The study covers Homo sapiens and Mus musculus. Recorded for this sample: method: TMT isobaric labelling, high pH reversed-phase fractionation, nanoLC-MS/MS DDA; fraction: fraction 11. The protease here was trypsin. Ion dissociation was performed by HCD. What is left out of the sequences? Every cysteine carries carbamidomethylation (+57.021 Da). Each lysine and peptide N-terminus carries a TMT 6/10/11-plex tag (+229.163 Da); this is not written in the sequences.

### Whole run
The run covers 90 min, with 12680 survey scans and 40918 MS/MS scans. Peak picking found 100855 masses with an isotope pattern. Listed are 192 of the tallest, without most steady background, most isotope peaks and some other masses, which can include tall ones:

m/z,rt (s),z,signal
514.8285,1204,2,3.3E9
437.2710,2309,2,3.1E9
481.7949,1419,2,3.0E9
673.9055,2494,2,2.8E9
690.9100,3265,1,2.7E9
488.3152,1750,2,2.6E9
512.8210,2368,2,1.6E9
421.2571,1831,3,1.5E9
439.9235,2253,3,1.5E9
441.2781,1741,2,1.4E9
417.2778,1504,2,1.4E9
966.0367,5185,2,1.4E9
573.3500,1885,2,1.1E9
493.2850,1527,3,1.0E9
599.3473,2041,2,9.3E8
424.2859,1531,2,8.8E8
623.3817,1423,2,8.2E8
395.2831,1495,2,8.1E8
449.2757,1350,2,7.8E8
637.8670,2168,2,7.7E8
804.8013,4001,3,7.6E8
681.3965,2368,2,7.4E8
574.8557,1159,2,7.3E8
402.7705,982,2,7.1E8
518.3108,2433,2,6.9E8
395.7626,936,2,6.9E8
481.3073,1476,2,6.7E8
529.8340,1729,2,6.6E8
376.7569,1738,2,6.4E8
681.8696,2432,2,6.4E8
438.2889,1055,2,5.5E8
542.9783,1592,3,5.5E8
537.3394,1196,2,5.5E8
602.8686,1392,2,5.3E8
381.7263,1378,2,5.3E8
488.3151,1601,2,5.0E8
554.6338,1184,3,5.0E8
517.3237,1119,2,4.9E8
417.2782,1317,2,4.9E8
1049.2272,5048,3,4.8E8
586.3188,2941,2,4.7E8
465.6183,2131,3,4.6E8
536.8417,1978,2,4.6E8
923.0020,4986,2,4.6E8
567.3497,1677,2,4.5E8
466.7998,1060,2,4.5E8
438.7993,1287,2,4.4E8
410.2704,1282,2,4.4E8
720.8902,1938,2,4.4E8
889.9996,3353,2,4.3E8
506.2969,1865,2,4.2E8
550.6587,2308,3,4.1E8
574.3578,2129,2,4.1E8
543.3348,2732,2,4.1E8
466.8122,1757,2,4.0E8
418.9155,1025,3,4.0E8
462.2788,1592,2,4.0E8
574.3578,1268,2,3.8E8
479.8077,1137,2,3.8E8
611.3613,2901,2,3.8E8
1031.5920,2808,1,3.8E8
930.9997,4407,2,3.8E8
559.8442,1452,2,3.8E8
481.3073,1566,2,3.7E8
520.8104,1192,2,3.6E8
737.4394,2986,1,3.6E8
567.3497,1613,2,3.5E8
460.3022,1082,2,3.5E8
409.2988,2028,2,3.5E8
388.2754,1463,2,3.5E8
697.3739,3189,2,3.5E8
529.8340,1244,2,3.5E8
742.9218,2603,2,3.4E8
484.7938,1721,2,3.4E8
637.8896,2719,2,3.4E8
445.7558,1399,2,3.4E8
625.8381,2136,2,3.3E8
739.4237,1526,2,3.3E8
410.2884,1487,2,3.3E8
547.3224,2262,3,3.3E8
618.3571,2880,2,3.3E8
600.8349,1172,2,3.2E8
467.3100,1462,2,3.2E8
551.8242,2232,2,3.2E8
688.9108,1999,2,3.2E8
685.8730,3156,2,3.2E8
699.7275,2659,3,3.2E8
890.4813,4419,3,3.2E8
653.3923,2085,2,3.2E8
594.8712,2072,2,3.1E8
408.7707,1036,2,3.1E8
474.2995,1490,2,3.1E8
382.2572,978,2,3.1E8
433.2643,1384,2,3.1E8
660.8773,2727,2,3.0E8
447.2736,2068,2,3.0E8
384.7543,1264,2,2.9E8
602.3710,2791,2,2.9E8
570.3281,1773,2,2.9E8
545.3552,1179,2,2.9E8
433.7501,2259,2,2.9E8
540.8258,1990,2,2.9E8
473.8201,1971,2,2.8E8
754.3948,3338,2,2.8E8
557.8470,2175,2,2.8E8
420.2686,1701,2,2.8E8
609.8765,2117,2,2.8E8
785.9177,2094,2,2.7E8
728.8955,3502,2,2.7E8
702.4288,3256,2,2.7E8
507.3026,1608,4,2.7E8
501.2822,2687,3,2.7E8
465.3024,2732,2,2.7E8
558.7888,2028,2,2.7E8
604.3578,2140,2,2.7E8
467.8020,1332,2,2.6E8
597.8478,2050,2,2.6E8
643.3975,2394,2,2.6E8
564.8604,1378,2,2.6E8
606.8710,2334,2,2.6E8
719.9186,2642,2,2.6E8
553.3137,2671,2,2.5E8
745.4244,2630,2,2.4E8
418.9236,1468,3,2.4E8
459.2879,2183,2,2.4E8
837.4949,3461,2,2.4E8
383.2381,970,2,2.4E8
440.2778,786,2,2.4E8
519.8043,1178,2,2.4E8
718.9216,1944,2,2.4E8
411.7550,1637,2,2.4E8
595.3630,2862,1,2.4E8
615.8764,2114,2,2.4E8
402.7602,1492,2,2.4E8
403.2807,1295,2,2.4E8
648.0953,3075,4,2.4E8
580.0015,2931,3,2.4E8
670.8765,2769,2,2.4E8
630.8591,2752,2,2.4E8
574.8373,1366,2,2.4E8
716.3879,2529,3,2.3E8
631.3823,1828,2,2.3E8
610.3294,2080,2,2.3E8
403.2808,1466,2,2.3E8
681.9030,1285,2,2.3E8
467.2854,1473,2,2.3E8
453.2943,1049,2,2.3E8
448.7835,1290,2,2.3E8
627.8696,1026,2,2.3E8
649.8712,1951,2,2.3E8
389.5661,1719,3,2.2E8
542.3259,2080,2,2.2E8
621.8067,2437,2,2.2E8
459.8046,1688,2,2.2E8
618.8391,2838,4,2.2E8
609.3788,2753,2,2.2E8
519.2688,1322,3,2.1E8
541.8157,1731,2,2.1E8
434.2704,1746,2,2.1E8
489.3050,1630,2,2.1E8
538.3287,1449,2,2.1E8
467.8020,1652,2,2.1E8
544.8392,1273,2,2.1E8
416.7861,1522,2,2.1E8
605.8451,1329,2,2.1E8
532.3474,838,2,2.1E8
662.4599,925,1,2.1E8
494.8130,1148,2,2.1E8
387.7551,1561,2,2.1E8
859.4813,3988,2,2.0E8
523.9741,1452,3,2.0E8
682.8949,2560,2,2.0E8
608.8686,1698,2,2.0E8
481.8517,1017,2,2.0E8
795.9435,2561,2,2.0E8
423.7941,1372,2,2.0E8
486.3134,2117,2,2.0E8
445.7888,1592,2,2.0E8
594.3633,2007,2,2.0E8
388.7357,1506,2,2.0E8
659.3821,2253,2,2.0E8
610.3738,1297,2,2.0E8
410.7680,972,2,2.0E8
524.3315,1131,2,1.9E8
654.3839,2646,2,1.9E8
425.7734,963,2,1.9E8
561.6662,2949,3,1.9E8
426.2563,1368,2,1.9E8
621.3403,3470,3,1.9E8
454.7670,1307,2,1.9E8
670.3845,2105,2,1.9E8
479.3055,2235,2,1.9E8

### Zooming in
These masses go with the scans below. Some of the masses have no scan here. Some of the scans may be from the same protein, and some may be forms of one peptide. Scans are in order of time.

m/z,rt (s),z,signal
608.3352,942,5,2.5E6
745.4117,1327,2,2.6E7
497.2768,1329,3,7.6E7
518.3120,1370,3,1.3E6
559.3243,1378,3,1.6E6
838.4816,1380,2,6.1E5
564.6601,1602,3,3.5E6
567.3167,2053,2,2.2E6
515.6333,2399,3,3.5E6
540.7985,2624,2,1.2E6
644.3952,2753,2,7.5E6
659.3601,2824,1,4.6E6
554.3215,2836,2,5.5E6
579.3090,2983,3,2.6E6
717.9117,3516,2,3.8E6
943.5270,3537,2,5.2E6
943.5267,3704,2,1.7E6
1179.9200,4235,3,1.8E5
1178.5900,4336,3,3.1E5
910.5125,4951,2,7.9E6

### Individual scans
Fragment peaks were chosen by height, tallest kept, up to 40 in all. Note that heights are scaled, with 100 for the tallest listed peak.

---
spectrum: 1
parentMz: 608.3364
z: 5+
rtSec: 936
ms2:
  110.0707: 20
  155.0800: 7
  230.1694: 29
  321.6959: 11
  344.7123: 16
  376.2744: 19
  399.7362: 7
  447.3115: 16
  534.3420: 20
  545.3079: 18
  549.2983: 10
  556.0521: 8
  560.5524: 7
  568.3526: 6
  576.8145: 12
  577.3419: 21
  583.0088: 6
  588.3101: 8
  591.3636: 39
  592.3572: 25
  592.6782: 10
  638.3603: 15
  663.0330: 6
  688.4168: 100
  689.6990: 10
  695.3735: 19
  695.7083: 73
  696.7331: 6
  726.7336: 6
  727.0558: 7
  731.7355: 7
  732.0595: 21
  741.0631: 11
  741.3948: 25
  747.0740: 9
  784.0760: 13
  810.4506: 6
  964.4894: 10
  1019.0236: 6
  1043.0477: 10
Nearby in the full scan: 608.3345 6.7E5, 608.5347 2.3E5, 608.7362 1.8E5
Potential peptides:
1. QQRPPGGNKPQQHGDHQPGSAK picked at isotope +1, fairly high
Fragment ions: 688.4168 y5 | 695.7083 b15^3 iso1 | 591.3636 y4 | 230.1694 whole tag | 741.3948 b16^3 iso1 | 110.0707 imm. H | 534.3420 y3 | 376.2744 y1 | 695.3735 b15^3 | 344.7123 y5^2 | 447.3115 y2 | 741.0631 b16^3 | 321.6959 b3^2 | 399.7362 y6-18^2 | 155.0800 int PG

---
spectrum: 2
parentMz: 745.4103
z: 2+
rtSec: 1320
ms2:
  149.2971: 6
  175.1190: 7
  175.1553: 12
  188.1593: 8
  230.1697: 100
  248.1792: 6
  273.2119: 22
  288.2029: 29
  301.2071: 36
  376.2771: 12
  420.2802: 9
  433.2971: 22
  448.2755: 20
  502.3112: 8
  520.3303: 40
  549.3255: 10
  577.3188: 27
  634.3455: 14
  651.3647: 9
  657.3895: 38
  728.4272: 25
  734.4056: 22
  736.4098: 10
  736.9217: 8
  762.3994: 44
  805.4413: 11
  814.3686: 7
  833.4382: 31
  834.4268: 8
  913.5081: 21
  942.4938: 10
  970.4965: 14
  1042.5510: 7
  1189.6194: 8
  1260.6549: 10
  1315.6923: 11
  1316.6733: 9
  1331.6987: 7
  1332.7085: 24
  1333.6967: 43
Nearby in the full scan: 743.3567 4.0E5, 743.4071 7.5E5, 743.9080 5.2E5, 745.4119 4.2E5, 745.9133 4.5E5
Potential peptides:
1. AFEGQAHSGK, high
Fragment ions: 230.1697 whole tag | 762.3994 b5 | 520.3303 y3 | 657.3895 y4 | 301.2071 b1 | 833.4382 b6 | 577.3188 b3 | 728.4272 y5 | 433.2971 y2 | 273.2119 a1 | 734.4056 a5 | 913.5081 y7 | 448.2755 b2 | 970.4965 b7 | 634.3455 b4 | 376.2771 y1 | 805.4413 a6 | 736.4098 prec-18^2 | 549.3255 a3 | 420.2802 a2 | 1189.6194 y9 | 1042.5510 y8

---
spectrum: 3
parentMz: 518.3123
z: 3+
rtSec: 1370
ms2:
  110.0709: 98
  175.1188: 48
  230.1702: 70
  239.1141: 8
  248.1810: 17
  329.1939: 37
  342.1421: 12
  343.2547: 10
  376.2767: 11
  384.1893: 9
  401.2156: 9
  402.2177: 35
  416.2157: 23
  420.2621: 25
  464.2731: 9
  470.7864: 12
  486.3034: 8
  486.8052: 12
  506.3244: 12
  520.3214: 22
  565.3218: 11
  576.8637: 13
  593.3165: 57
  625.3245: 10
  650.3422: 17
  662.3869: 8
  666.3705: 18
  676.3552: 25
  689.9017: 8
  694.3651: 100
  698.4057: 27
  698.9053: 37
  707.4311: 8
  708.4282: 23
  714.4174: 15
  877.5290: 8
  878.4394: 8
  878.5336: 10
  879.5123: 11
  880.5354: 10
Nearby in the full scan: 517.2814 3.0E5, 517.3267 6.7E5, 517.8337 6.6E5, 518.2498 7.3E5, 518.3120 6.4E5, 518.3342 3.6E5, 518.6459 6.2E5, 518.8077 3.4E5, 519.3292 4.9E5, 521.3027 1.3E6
Potential peptides:
1. HKDTVLPER, high
Fragment ions: 110.0709 imm. H | 230.1702 whole tag | 175.1188 y1 | 420.2621 b3^2 | 520.3214 b5^2 | 714.4174 y6 | 576.8637 b6^2 | 470.7864 b4^2 | 384.1893 y3-17 | 401.2156 y3

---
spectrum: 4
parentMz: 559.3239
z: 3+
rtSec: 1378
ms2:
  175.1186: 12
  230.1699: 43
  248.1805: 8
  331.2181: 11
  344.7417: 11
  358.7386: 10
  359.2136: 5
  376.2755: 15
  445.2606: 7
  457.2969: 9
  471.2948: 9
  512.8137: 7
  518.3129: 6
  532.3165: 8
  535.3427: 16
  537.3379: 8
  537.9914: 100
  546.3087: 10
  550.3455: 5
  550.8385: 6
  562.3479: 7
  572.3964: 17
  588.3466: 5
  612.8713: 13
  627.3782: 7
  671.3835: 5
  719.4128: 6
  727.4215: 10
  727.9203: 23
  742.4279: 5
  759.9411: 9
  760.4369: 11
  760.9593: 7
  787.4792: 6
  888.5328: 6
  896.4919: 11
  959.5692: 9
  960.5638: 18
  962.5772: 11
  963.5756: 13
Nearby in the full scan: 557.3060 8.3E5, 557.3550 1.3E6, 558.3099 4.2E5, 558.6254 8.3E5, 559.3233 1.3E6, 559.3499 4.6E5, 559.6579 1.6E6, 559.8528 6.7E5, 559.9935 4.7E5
Potential peptides:
1. EKPQM[+15.9949]VTVNR, fairly high
Fragment ions: 537.9914 prec-64^3 | 230.1699 whole tag | 175.1186 y1 | 896.4919 y8-64 | 331.2181 a1 | 358.7386 b2^2 | 471.2948 b4^2 | 359.2136 b1 | 588.3466 y5 | 671.3835 y6-64 | 742.4279 b9-18^2

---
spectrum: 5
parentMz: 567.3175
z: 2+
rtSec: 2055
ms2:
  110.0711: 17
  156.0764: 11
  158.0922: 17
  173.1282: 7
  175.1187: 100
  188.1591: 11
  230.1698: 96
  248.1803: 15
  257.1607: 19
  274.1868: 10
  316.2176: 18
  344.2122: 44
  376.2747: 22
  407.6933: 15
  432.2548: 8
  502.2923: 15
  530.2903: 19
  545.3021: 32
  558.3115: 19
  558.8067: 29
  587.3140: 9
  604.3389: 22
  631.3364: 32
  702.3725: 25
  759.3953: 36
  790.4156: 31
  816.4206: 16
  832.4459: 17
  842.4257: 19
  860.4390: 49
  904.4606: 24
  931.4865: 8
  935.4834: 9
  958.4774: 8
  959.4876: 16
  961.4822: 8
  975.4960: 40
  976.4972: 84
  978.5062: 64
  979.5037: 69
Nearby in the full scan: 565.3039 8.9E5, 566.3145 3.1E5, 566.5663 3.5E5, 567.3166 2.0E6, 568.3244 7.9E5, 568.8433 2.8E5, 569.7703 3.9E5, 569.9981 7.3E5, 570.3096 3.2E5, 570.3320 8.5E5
Potential peptides:
1. NWTAGTVR, high
Fragment ions: 175.1187 y1 | 230.1698 whole tag | 860.4390 b6 | 344.2122 b1 | 759.3953 b5 | 631.3364 b3 | 790.4156 y7 | 558.8067 prec-17^2 | 702.3725 b4 | 604.3389 y6 | 842.4257 b6-18 | 558.3115 prec-18^2 | 257.1607 y2-17 | 530.2903 b2 | 316.2176 a1 | 158.0922 y1-17 | 832.4459 a6 | 502.2923 a2 | 274.1868 y2 | 587.3140 y6-17 | 432.2548 y4

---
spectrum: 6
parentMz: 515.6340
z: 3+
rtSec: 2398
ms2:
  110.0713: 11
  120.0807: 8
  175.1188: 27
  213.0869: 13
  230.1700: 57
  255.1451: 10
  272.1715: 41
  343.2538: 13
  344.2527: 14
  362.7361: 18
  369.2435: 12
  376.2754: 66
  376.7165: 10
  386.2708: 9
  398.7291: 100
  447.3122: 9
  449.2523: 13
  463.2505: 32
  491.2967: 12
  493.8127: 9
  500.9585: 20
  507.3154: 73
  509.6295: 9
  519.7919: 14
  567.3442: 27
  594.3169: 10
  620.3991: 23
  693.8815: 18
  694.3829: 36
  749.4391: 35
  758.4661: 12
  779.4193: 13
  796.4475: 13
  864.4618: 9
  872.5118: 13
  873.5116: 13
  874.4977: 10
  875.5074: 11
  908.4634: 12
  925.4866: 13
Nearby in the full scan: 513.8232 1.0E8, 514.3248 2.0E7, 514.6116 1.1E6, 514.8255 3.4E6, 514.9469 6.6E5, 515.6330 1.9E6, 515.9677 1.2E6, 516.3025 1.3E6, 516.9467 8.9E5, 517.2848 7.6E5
Potential peptides:
1. RPTPDELMK, high
Fragment ions: 398.7291 b5^2 | 507.3154 y2 | 376.2754 y1 | 230.1700 whole tag | 749.4391 y4 | 463.2505 b6^2 | 567.3442 b3-17 | 620.3991 y3 | 519.7919 b7^2 | 925.4866 b6 | 779.4193 b5-17 | 796.4475 b5 | 213.0869 int PD | 908.4634 b6-17 | 864.4618 y5 | 386.2708 b1 | 509.6295 prec-18^3

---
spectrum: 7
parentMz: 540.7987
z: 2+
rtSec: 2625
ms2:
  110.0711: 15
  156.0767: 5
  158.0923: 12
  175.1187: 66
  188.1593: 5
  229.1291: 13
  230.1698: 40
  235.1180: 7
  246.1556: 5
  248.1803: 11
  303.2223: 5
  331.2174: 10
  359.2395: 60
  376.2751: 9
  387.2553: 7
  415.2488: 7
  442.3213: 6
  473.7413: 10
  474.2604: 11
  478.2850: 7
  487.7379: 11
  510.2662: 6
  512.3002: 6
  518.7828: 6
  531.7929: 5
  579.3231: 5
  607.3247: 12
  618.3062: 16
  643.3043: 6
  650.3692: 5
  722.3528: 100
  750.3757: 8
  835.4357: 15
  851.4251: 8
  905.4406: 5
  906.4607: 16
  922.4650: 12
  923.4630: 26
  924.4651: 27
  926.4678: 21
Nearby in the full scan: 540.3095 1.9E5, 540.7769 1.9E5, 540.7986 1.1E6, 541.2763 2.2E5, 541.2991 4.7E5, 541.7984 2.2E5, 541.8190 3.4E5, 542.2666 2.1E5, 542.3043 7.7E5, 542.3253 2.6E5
Potential peptides:
1. TFEDIAR, high
Fragment ions: 722.3528 b4 | 175.1187 y1 | 359.2395 y3 | 230.1698 whole tag | 835.4357 b5 | 229.1291 y2-17 | 158.0923 y1-17 | 607.3247 b3 | 474.2604 y4 | 331.2174 b1 | 750.3757 y6 | 478.2850 b2 | 303.2223 a1 | 531.7929 prec-18^2 | 246.1556 y2

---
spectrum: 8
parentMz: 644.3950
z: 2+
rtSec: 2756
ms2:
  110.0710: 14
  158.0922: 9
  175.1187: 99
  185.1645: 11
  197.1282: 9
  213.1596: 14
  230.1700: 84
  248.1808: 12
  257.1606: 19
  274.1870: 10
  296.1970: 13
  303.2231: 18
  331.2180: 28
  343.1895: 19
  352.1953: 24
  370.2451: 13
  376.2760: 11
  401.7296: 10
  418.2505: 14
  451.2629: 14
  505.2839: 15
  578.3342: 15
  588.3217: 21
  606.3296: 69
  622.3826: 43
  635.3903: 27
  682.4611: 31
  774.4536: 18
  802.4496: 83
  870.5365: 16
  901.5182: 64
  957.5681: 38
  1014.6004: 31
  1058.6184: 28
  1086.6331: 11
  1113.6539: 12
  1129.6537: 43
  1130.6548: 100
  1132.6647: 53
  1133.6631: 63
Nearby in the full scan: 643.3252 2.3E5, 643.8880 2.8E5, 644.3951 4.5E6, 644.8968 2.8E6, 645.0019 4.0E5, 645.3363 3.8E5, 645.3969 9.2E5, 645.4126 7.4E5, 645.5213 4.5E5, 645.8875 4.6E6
Potential peptides:
1. TSSTPVVLVR, high
Fragment ions: 175.1187 y1 | 230.1700 whole tag | 802.4496 b6 | 606.3296 b4 | 901.5182 b7 | 957.5681 y9 | 1014.6004 b8 | 682.4611 y6 | 331.2180 b1 | 635.3903 prec-18^2 | 588.3217 b4-18 | 257.1606 y2-17 | 303.2231 a1 | 774.4536 a6 | 870.5365 y8 | 505.2839 b3 | 578.3342 a4 | 418.2505 b2 | 213.1596 int VL | 370.2451 y3-17 | 296.1970 int PVV | 185.1645 int VL-28 | 274.1870 y2 | 197.1282 int PV | 158.0922 y1-17

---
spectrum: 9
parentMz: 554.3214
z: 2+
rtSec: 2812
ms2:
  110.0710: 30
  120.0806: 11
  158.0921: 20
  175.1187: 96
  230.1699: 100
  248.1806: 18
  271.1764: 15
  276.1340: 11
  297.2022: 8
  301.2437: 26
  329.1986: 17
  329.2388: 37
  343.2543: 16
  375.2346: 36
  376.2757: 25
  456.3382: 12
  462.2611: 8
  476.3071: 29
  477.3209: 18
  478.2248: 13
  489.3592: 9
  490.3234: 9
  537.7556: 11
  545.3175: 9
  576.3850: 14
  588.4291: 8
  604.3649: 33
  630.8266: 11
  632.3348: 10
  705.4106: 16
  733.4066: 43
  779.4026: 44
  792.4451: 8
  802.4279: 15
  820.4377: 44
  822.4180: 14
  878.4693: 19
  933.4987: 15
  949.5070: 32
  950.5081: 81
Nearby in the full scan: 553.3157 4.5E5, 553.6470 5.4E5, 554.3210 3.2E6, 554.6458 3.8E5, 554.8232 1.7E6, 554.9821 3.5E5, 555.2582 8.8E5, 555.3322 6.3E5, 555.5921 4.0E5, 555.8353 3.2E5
Potential peptides:
1. VFQESIR, low
2. VFQESLR, very low
Leucine and isoleucine cannot be told apart here.
Fragment ions, taking the likeliest candidate: 230.1699 whole tag | 175.1187 y1 | 820.4377 b5 | 779.4026 y6 | 733.4066 b4 | 329.2388 b1 | 375.2346 y3 | 604.3649 b3 | 476.3071 b2 | 301.2437 a1 | 158.0921 y1-17 | 705.4106 a4 | 271.1764 y2-17 | 802.4279 b5-18 | 120.0806 imm. F | 276.1340 int FQ | 632.3348 y5 | 545.3175 prec-18^2 | 792.4451 a5

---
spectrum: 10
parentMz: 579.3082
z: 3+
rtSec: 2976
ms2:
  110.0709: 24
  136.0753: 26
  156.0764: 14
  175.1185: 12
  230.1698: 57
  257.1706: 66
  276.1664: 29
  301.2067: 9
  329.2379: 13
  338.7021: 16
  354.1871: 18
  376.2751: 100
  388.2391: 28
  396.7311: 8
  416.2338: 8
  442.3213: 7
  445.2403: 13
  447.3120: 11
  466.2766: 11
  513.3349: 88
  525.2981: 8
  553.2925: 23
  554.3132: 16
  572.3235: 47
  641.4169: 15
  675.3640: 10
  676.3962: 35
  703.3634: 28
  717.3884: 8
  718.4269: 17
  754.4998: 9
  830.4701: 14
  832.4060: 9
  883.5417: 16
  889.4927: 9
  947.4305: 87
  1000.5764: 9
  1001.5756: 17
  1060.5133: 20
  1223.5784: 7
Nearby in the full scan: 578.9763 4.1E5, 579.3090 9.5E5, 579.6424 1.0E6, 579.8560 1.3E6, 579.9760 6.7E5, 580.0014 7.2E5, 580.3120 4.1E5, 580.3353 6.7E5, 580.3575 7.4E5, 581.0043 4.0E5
Potential peptides:
1. ASPSMEDLYHK, high
Fragment ions: 376.2751 y1 | 513.3349 y2 | 947.4305 b7 | 257.1706 y2^2 | 230.1698 whole tag | 572.3235 b4 | 676.3962 y3 | 388.2391 b2 | 703.3634 b5 | 136.0753 imm. Y | 110.0709 imm. H | 1060.5133 b8 | 338.7021 y3^2 | 554.3132 b4-18 | 675.3640 a5 | 301.2067 b1 | 832.4060 b6 | 1223.5784 b9

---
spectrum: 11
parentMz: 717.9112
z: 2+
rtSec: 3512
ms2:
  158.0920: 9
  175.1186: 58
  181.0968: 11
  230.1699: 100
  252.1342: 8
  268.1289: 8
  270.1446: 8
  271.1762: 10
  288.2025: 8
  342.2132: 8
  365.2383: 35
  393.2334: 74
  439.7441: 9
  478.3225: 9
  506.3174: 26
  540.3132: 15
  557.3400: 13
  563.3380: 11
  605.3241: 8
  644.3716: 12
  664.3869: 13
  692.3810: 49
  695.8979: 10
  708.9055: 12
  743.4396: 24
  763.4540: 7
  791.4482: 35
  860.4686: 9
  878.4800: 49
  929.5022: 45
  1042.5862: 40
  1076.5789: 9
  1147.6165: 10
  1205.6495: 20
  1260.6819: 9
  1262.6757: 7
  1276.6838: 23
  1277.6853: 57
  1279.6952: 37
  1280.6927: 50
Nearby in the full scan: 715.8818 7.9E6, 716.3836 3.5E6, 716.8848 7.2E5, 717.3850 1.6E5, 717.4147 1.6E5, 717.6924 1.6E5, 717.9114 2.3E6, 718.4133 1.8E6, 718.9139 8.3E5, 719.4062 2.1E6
Potential peptides:
1. YIGEVSPTALR, high
Fragment ions: 230.1699 whole tag | 393.2334 b1 | 175.1186 y1 | 692.3810 b4 | 878.4800 b6 | 929.5022 y9 | 1042.5862 y10 | 365.2383 a1 | 791.4482 b5 | 506.3174 b2 | 743.4396 y7 | 540.3132 y5-17 | 557.3400 y5 | 664.3869 a4 | 644.3716 y6 | 708.9055 prec-18^2 | 563.3380 b3 | 271.1762 y2-17 | 1147.6165 b9 | 860.4686 b6-18 | 1076.5789 b8 | 478.3225 a2 | 158.0920 y1-17 | 270.1446 int PTA | 252.1342 int PTA-18 | 342.2132 y3-17 | 288.2025 y2 | 763.4540 a5

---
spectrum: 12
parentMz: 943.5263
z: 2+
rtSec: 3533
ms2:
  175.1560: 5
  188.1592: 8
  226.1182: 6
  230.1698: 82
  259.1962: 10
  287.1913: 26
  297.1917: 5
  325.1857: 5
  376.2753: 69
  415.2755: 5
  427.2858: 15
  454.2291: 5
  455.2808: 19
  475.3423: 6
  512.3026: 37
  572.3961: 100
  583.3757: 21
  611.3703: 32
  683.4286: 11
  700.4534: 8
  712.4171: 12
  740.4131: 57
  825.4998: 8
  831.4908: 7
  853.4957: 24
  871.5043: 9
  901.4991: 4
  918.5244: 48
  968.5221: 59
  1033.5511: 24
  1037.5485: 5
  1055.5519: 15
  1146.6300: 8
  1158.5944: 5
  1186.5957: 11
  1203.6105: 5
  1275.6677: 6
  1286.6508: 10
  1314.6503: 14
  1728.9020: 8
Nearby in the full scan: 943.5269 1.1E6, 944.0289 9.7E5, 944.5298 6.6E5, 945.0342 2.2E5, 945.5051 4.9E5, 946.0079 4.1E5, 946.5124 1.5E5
Potential peptides:
1. GPAGVELN[+0.9840]SMQPVK, high
Fragment ions: 572.3961 y3 | 230.1698 whole tag | 376.2753 y1 | 968.5221 b8 | 740.4131 b6 | 918.5244 y6 | 512.3026 b4 | 611.3703 b5 | 287.1913 b1 | 853.4957 b7 | 1033.5511 y7 | 583.3757 a5 | 455.2808 b3 | 427.2858 a3 | 1055.5519 b9 | 1314.6503 b11 | 712.4171 a6 | 683.4286 y4-17 | 1186.5957 b10 | 259.1962 a1 | 1286.6508 a11 | 700.4534 y4 | 825.4998 a7 | 1146.6300 y8 | 831.4908 y5 | 1275.6677 y9 | 475.3423 y2 | 226.1182 int QP | 454.2291 int PAGVE | 1037.5485 b9-18 | 325.1857 int QPV | 1158.5944 a10 | 901.4991 y6-17

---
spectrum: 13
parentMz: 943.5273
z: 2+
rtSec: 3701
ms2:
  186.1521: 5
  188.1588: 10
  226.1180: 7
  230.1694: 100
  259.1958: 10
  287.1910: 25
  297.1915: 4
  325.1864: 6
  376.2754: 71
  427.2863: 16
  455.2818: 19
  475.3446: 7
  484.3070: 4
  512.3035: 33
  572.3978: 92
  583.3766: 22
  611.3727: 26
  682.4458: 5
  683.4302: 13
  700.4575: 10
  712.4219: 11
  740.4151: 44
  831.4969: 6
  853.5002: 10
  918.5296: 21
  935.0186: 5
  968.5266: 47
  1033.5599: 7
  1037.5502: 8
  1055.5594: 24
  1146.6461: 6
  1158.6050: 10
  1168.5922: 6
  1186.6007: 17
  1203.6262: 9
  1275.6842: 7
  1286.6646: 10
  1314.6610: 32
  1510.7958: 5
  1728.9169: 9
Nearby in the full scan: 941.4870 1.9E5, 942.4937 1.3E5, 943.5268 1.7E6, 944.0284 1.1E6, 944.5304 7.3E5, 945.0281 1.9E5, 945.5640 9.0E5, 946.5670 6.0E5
Same precursor as scan 12, but 3 min later. The peaks in common include scan 12's y2, y3, y4, y5, y6, y7, y8 and y9.
Potential peptides:
1. GPAGVELN[+0.9840]SMQPVK, high
Fragment ions: 230.1694 whole tag | 572.3978 y3 | 376.2754 y1 | 968.5266 b8 | 740.4151 b6 | 512.3035 b4 | 1314.6610 b11 | 611.3727 b5 | 287.1910 b1 | 1055.5594 b9 | 583.3766 a5 | 918.5296 y6 | 455.2818 b3 | 1186.6007 b10 | 427.2863 a3 | 683.4302 y4-17 | 712.4219 a6 | 1286.6646 a11 | 853.5002 b7 | 1158.6050 a10 | 259.1958 a1 | 700.4575 y4 | 1037.5502 b9-18 | 475.3446 y2 | 1275.6842 y9 | 226.1180 int QP | 1033.5599 y7 | 325.1864 int QPV | 831.4969 y5 | 1146.6461 y8 | 1168.5922 b10-18 | 682.4458 y4-18 | 935.0186 prec-17^2 | 484.3070 a4

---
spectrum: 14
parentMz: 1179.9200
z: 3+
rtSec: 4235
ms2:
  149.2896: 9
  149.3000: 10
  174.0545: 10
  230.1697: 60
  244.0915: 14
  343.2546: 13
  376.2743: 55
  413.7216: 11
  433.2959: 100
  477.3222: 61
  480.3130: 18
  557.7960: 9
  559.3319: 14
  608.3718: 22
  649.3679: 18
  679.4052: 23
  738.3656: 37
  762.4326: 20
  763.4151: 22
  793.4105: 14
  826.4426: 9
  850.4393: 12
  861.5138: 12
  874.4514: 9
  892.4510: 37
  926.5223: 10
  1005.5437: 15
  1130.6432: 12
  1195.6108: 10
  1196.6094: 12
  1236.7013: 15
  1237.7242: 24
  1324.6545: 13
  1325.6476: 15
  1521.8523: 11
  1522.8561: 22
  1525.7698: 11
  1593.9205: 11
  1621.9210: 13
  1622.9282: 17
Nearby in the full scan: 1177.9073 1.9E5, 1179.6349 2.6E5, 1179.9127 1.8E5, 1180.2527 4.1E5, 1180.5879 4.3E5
Potential peptides:
1. IHQAM[+15.9949]VTSLNEDNESVTVEW[+3.9949]IENGDTK, fairly high
Fragment ions: 477.3222 y2 | 230.1697 whole tag | 376.2743 y1 | 892.4510 y6 | 679.4052 b4 | 608.3718 b3 | 763.4151 y5 | 649.3679 y4 | 480.3130 b2 | 1325.6476 y9 iso1 | 1005.5437 y7 | 244.0915 int NE | 1324.6545 y9 | 343.2546 b1 | 861.5138 b6-64 | 1196.6094 y8 iso1 | 413.7216 b5^2 | 1195.6108 y8 | 826.4426 b5 | 874.4514 y6-18

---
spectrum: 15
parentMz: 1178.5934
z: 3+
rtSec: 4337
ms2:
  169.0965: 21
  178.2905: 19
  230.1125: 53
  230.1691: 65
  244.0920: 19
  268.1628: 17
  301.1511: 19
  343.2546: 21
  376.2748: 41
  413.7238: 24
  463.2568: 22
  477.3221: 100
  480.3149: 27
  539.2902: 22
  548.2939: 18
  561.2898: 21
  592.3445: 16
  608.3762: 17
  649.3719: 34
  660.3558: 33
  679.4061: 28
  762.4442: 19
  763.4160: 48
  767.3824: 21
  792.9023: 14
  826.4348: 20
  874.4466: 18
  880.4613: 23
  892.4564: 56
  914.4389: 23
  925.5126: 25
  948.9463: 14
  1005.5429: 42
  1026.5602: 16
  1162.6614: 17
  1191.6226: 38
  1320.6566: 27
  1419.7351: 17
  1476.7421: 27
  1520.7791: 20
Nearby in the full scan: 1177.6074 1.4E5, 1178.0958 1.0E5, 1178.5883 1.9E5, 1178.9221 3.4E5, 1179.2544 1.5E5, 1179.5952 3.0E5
Compared with scan 14, the neutral mass is about 3.98 Da lighter. The peaks in common include scan 14's b5, b5^2, y1, y2, y4, y5, y6 and y7. Moved by the same mass: that scan's y8 to 1191.6226, y9 to 1320.6566.
Potential peptides:
1. IHQAM[+15.9949]VTSLNEDNESVTVEWIENGDTK, fairly high
Fragment ions: 477.3221 y2 | 230.1691 whole tag | 892.4564 y6 | 763.4160 y5 | 1005.5429 y7 | 376.2748 y1 | 1191.6226 y8 | 649.3719 y4 | 679.4061 b4 | 1320.6566 y9 | 480.3149 b2 | 925.5126 b6 | 413.7238 b5^2 | 914.4389 b14^2 | 463.2568 b6^2 | 343.2546 b1 | 1520.7791 y11 | 826.4348 b5 | 244.0920 int NE | 762.4442 b5-64 | 874.4466 y6-18 | 548.2939 b8-18^2 | 608.3762 b3 | 1419.7351 y10 | 1026.5602 b7 | 592.3445 y3 | 792.9023 b12^2 | 948.9463 b15-18^2

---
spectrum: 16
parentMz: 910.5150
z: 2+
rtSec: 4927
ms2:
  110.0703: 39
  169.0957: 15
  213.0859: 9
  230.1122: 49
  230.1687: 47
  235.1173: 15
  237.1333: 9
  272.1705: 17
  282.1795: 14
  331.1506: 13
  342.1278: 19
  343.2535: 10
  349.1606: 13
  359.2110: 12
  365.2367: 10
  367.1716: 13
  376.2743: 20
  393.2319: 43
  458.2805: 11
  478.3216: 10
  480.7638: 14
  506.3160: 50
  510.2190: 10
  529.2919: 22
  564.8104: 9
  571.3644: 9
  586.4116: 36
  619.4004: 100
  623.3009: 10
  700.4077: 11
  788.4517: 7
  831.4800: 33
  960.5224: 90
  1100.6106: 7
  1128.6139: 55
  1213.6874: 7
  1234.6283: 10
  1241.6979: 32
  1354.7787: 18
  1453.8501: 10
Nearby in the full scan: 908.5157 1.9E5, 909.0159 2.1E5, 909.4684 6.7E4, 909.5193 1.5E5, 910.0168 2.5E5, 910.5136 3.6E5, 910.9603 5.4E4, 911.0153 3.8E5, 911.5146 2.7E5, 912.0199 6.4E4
Potential peptides:
1. YILPDEPAIIVHPN, high
Fragment ions: 619.4004 b3 | 960.5224 b6 | 1128.6139 b8 | 506.3160 b2 | 230.1122 y2 | 230.1687 whole tag | 393.2319 b1 | 110.0703 imm. H | 831.4800 b5 | 1241.6979 b9 | 342.1278 int PDE | 1354.7787 b10 | 235.1173 int HP | 169.0957 int PA | 282.1795 int PAI | 349.1606 y3-18 | 367.1716 y3 | 510.2190 int PDEPA | 623.3009 int PDEPAI | 365.2367 a1 | 478.3216 a2 | 1453.8501 b11 | 237.1333 int VH | 213.0859 y2-17 | 1100.6106 a8

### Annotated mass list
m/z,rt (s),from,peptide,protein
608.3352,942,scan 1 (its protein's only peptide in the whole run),QQRPPGGNKPQQHGDHQPGSAK picked at isotope +1,Ctif (rests on one peptide)
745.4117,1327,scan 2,AFEGQAHSGK,Slc2a3
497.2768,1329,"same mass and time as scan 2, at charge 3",AFEGQAHSGK,Slc2a3
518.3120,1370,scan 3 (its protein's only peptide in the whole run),HKDTVLPER,Ctif (rests on one peptide)
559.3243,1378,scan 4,EKPQM[+15.9949]VTVNR,Ccar1
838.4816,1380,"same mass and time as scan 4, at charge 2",EKPQM[+15.9949]VTVNR,Ccar1
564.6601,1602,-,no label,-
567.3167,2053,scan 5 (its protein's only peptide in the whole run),NWTAGTVR,Serinc5 (rests on one peptide)
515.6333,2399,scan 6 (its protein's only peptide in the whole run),RPTPDELMK,Tbck (rests on one peptide)
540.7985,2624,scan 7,TFEDIAR,Slc2a3
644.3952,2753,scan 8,TSSTPVVLVR,Tmem11
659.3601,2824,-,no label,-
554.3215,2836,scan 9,VFQESIR (I or L uncertain),Kif2a (or a close relative)
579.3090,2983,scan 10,ASPSMEDLYHK,Ccar1
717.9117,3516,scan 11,YIGEVSPTALR,Slc2a3
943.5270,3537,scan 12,GPAGVELN[+0.9840]SMQPVK,Slc2a3
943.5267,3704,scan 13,GPAGVELN[+0.9840]SMQPVK,Slc2a3
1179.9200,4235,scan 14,IHQAM[+15.9949]VTSLNEDNESVTVEW[+3.9949]IENGDTK,Kif2a
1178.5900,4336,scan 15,IHQAM[+15.9949]VTSLNEDNESVTVEWIENGDTK,Kif2a
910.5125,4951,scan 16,YILPDEPAIIVHPN,Ccar1

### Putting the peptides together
- Scans 1 and 3: 2 peptides of CBP80/20-dependent translation initiation factor (Ctif, Q6PEE2). These scans cover residues 197-218 and 325-333 of its 600 residues.
- Scans 2, 7, 11, 12 and 13: 4 peptides of Solute carrier family 2, facilitated glucose transporter member 3 (Slc2a3, P32037). These scans cover residues 141-151 and 457-487 of its 493 residues.
- Scans 4, 10 and 16: 3 peptides of Cell division cycle and apoptosis regulator protein 1 (Ccar1, Q8CH18). These scans cover residues 450-460, 718-731 and 910-919 of its 1146 residues.
- Scans 9, 14 and 15: 2 peptides of Kinesin-like protein KIF2A (Kif2a, P28740). These scans cover residues 24-50 and 630-636 of its 705 residues. 1 of the peptides could also come from a close relative.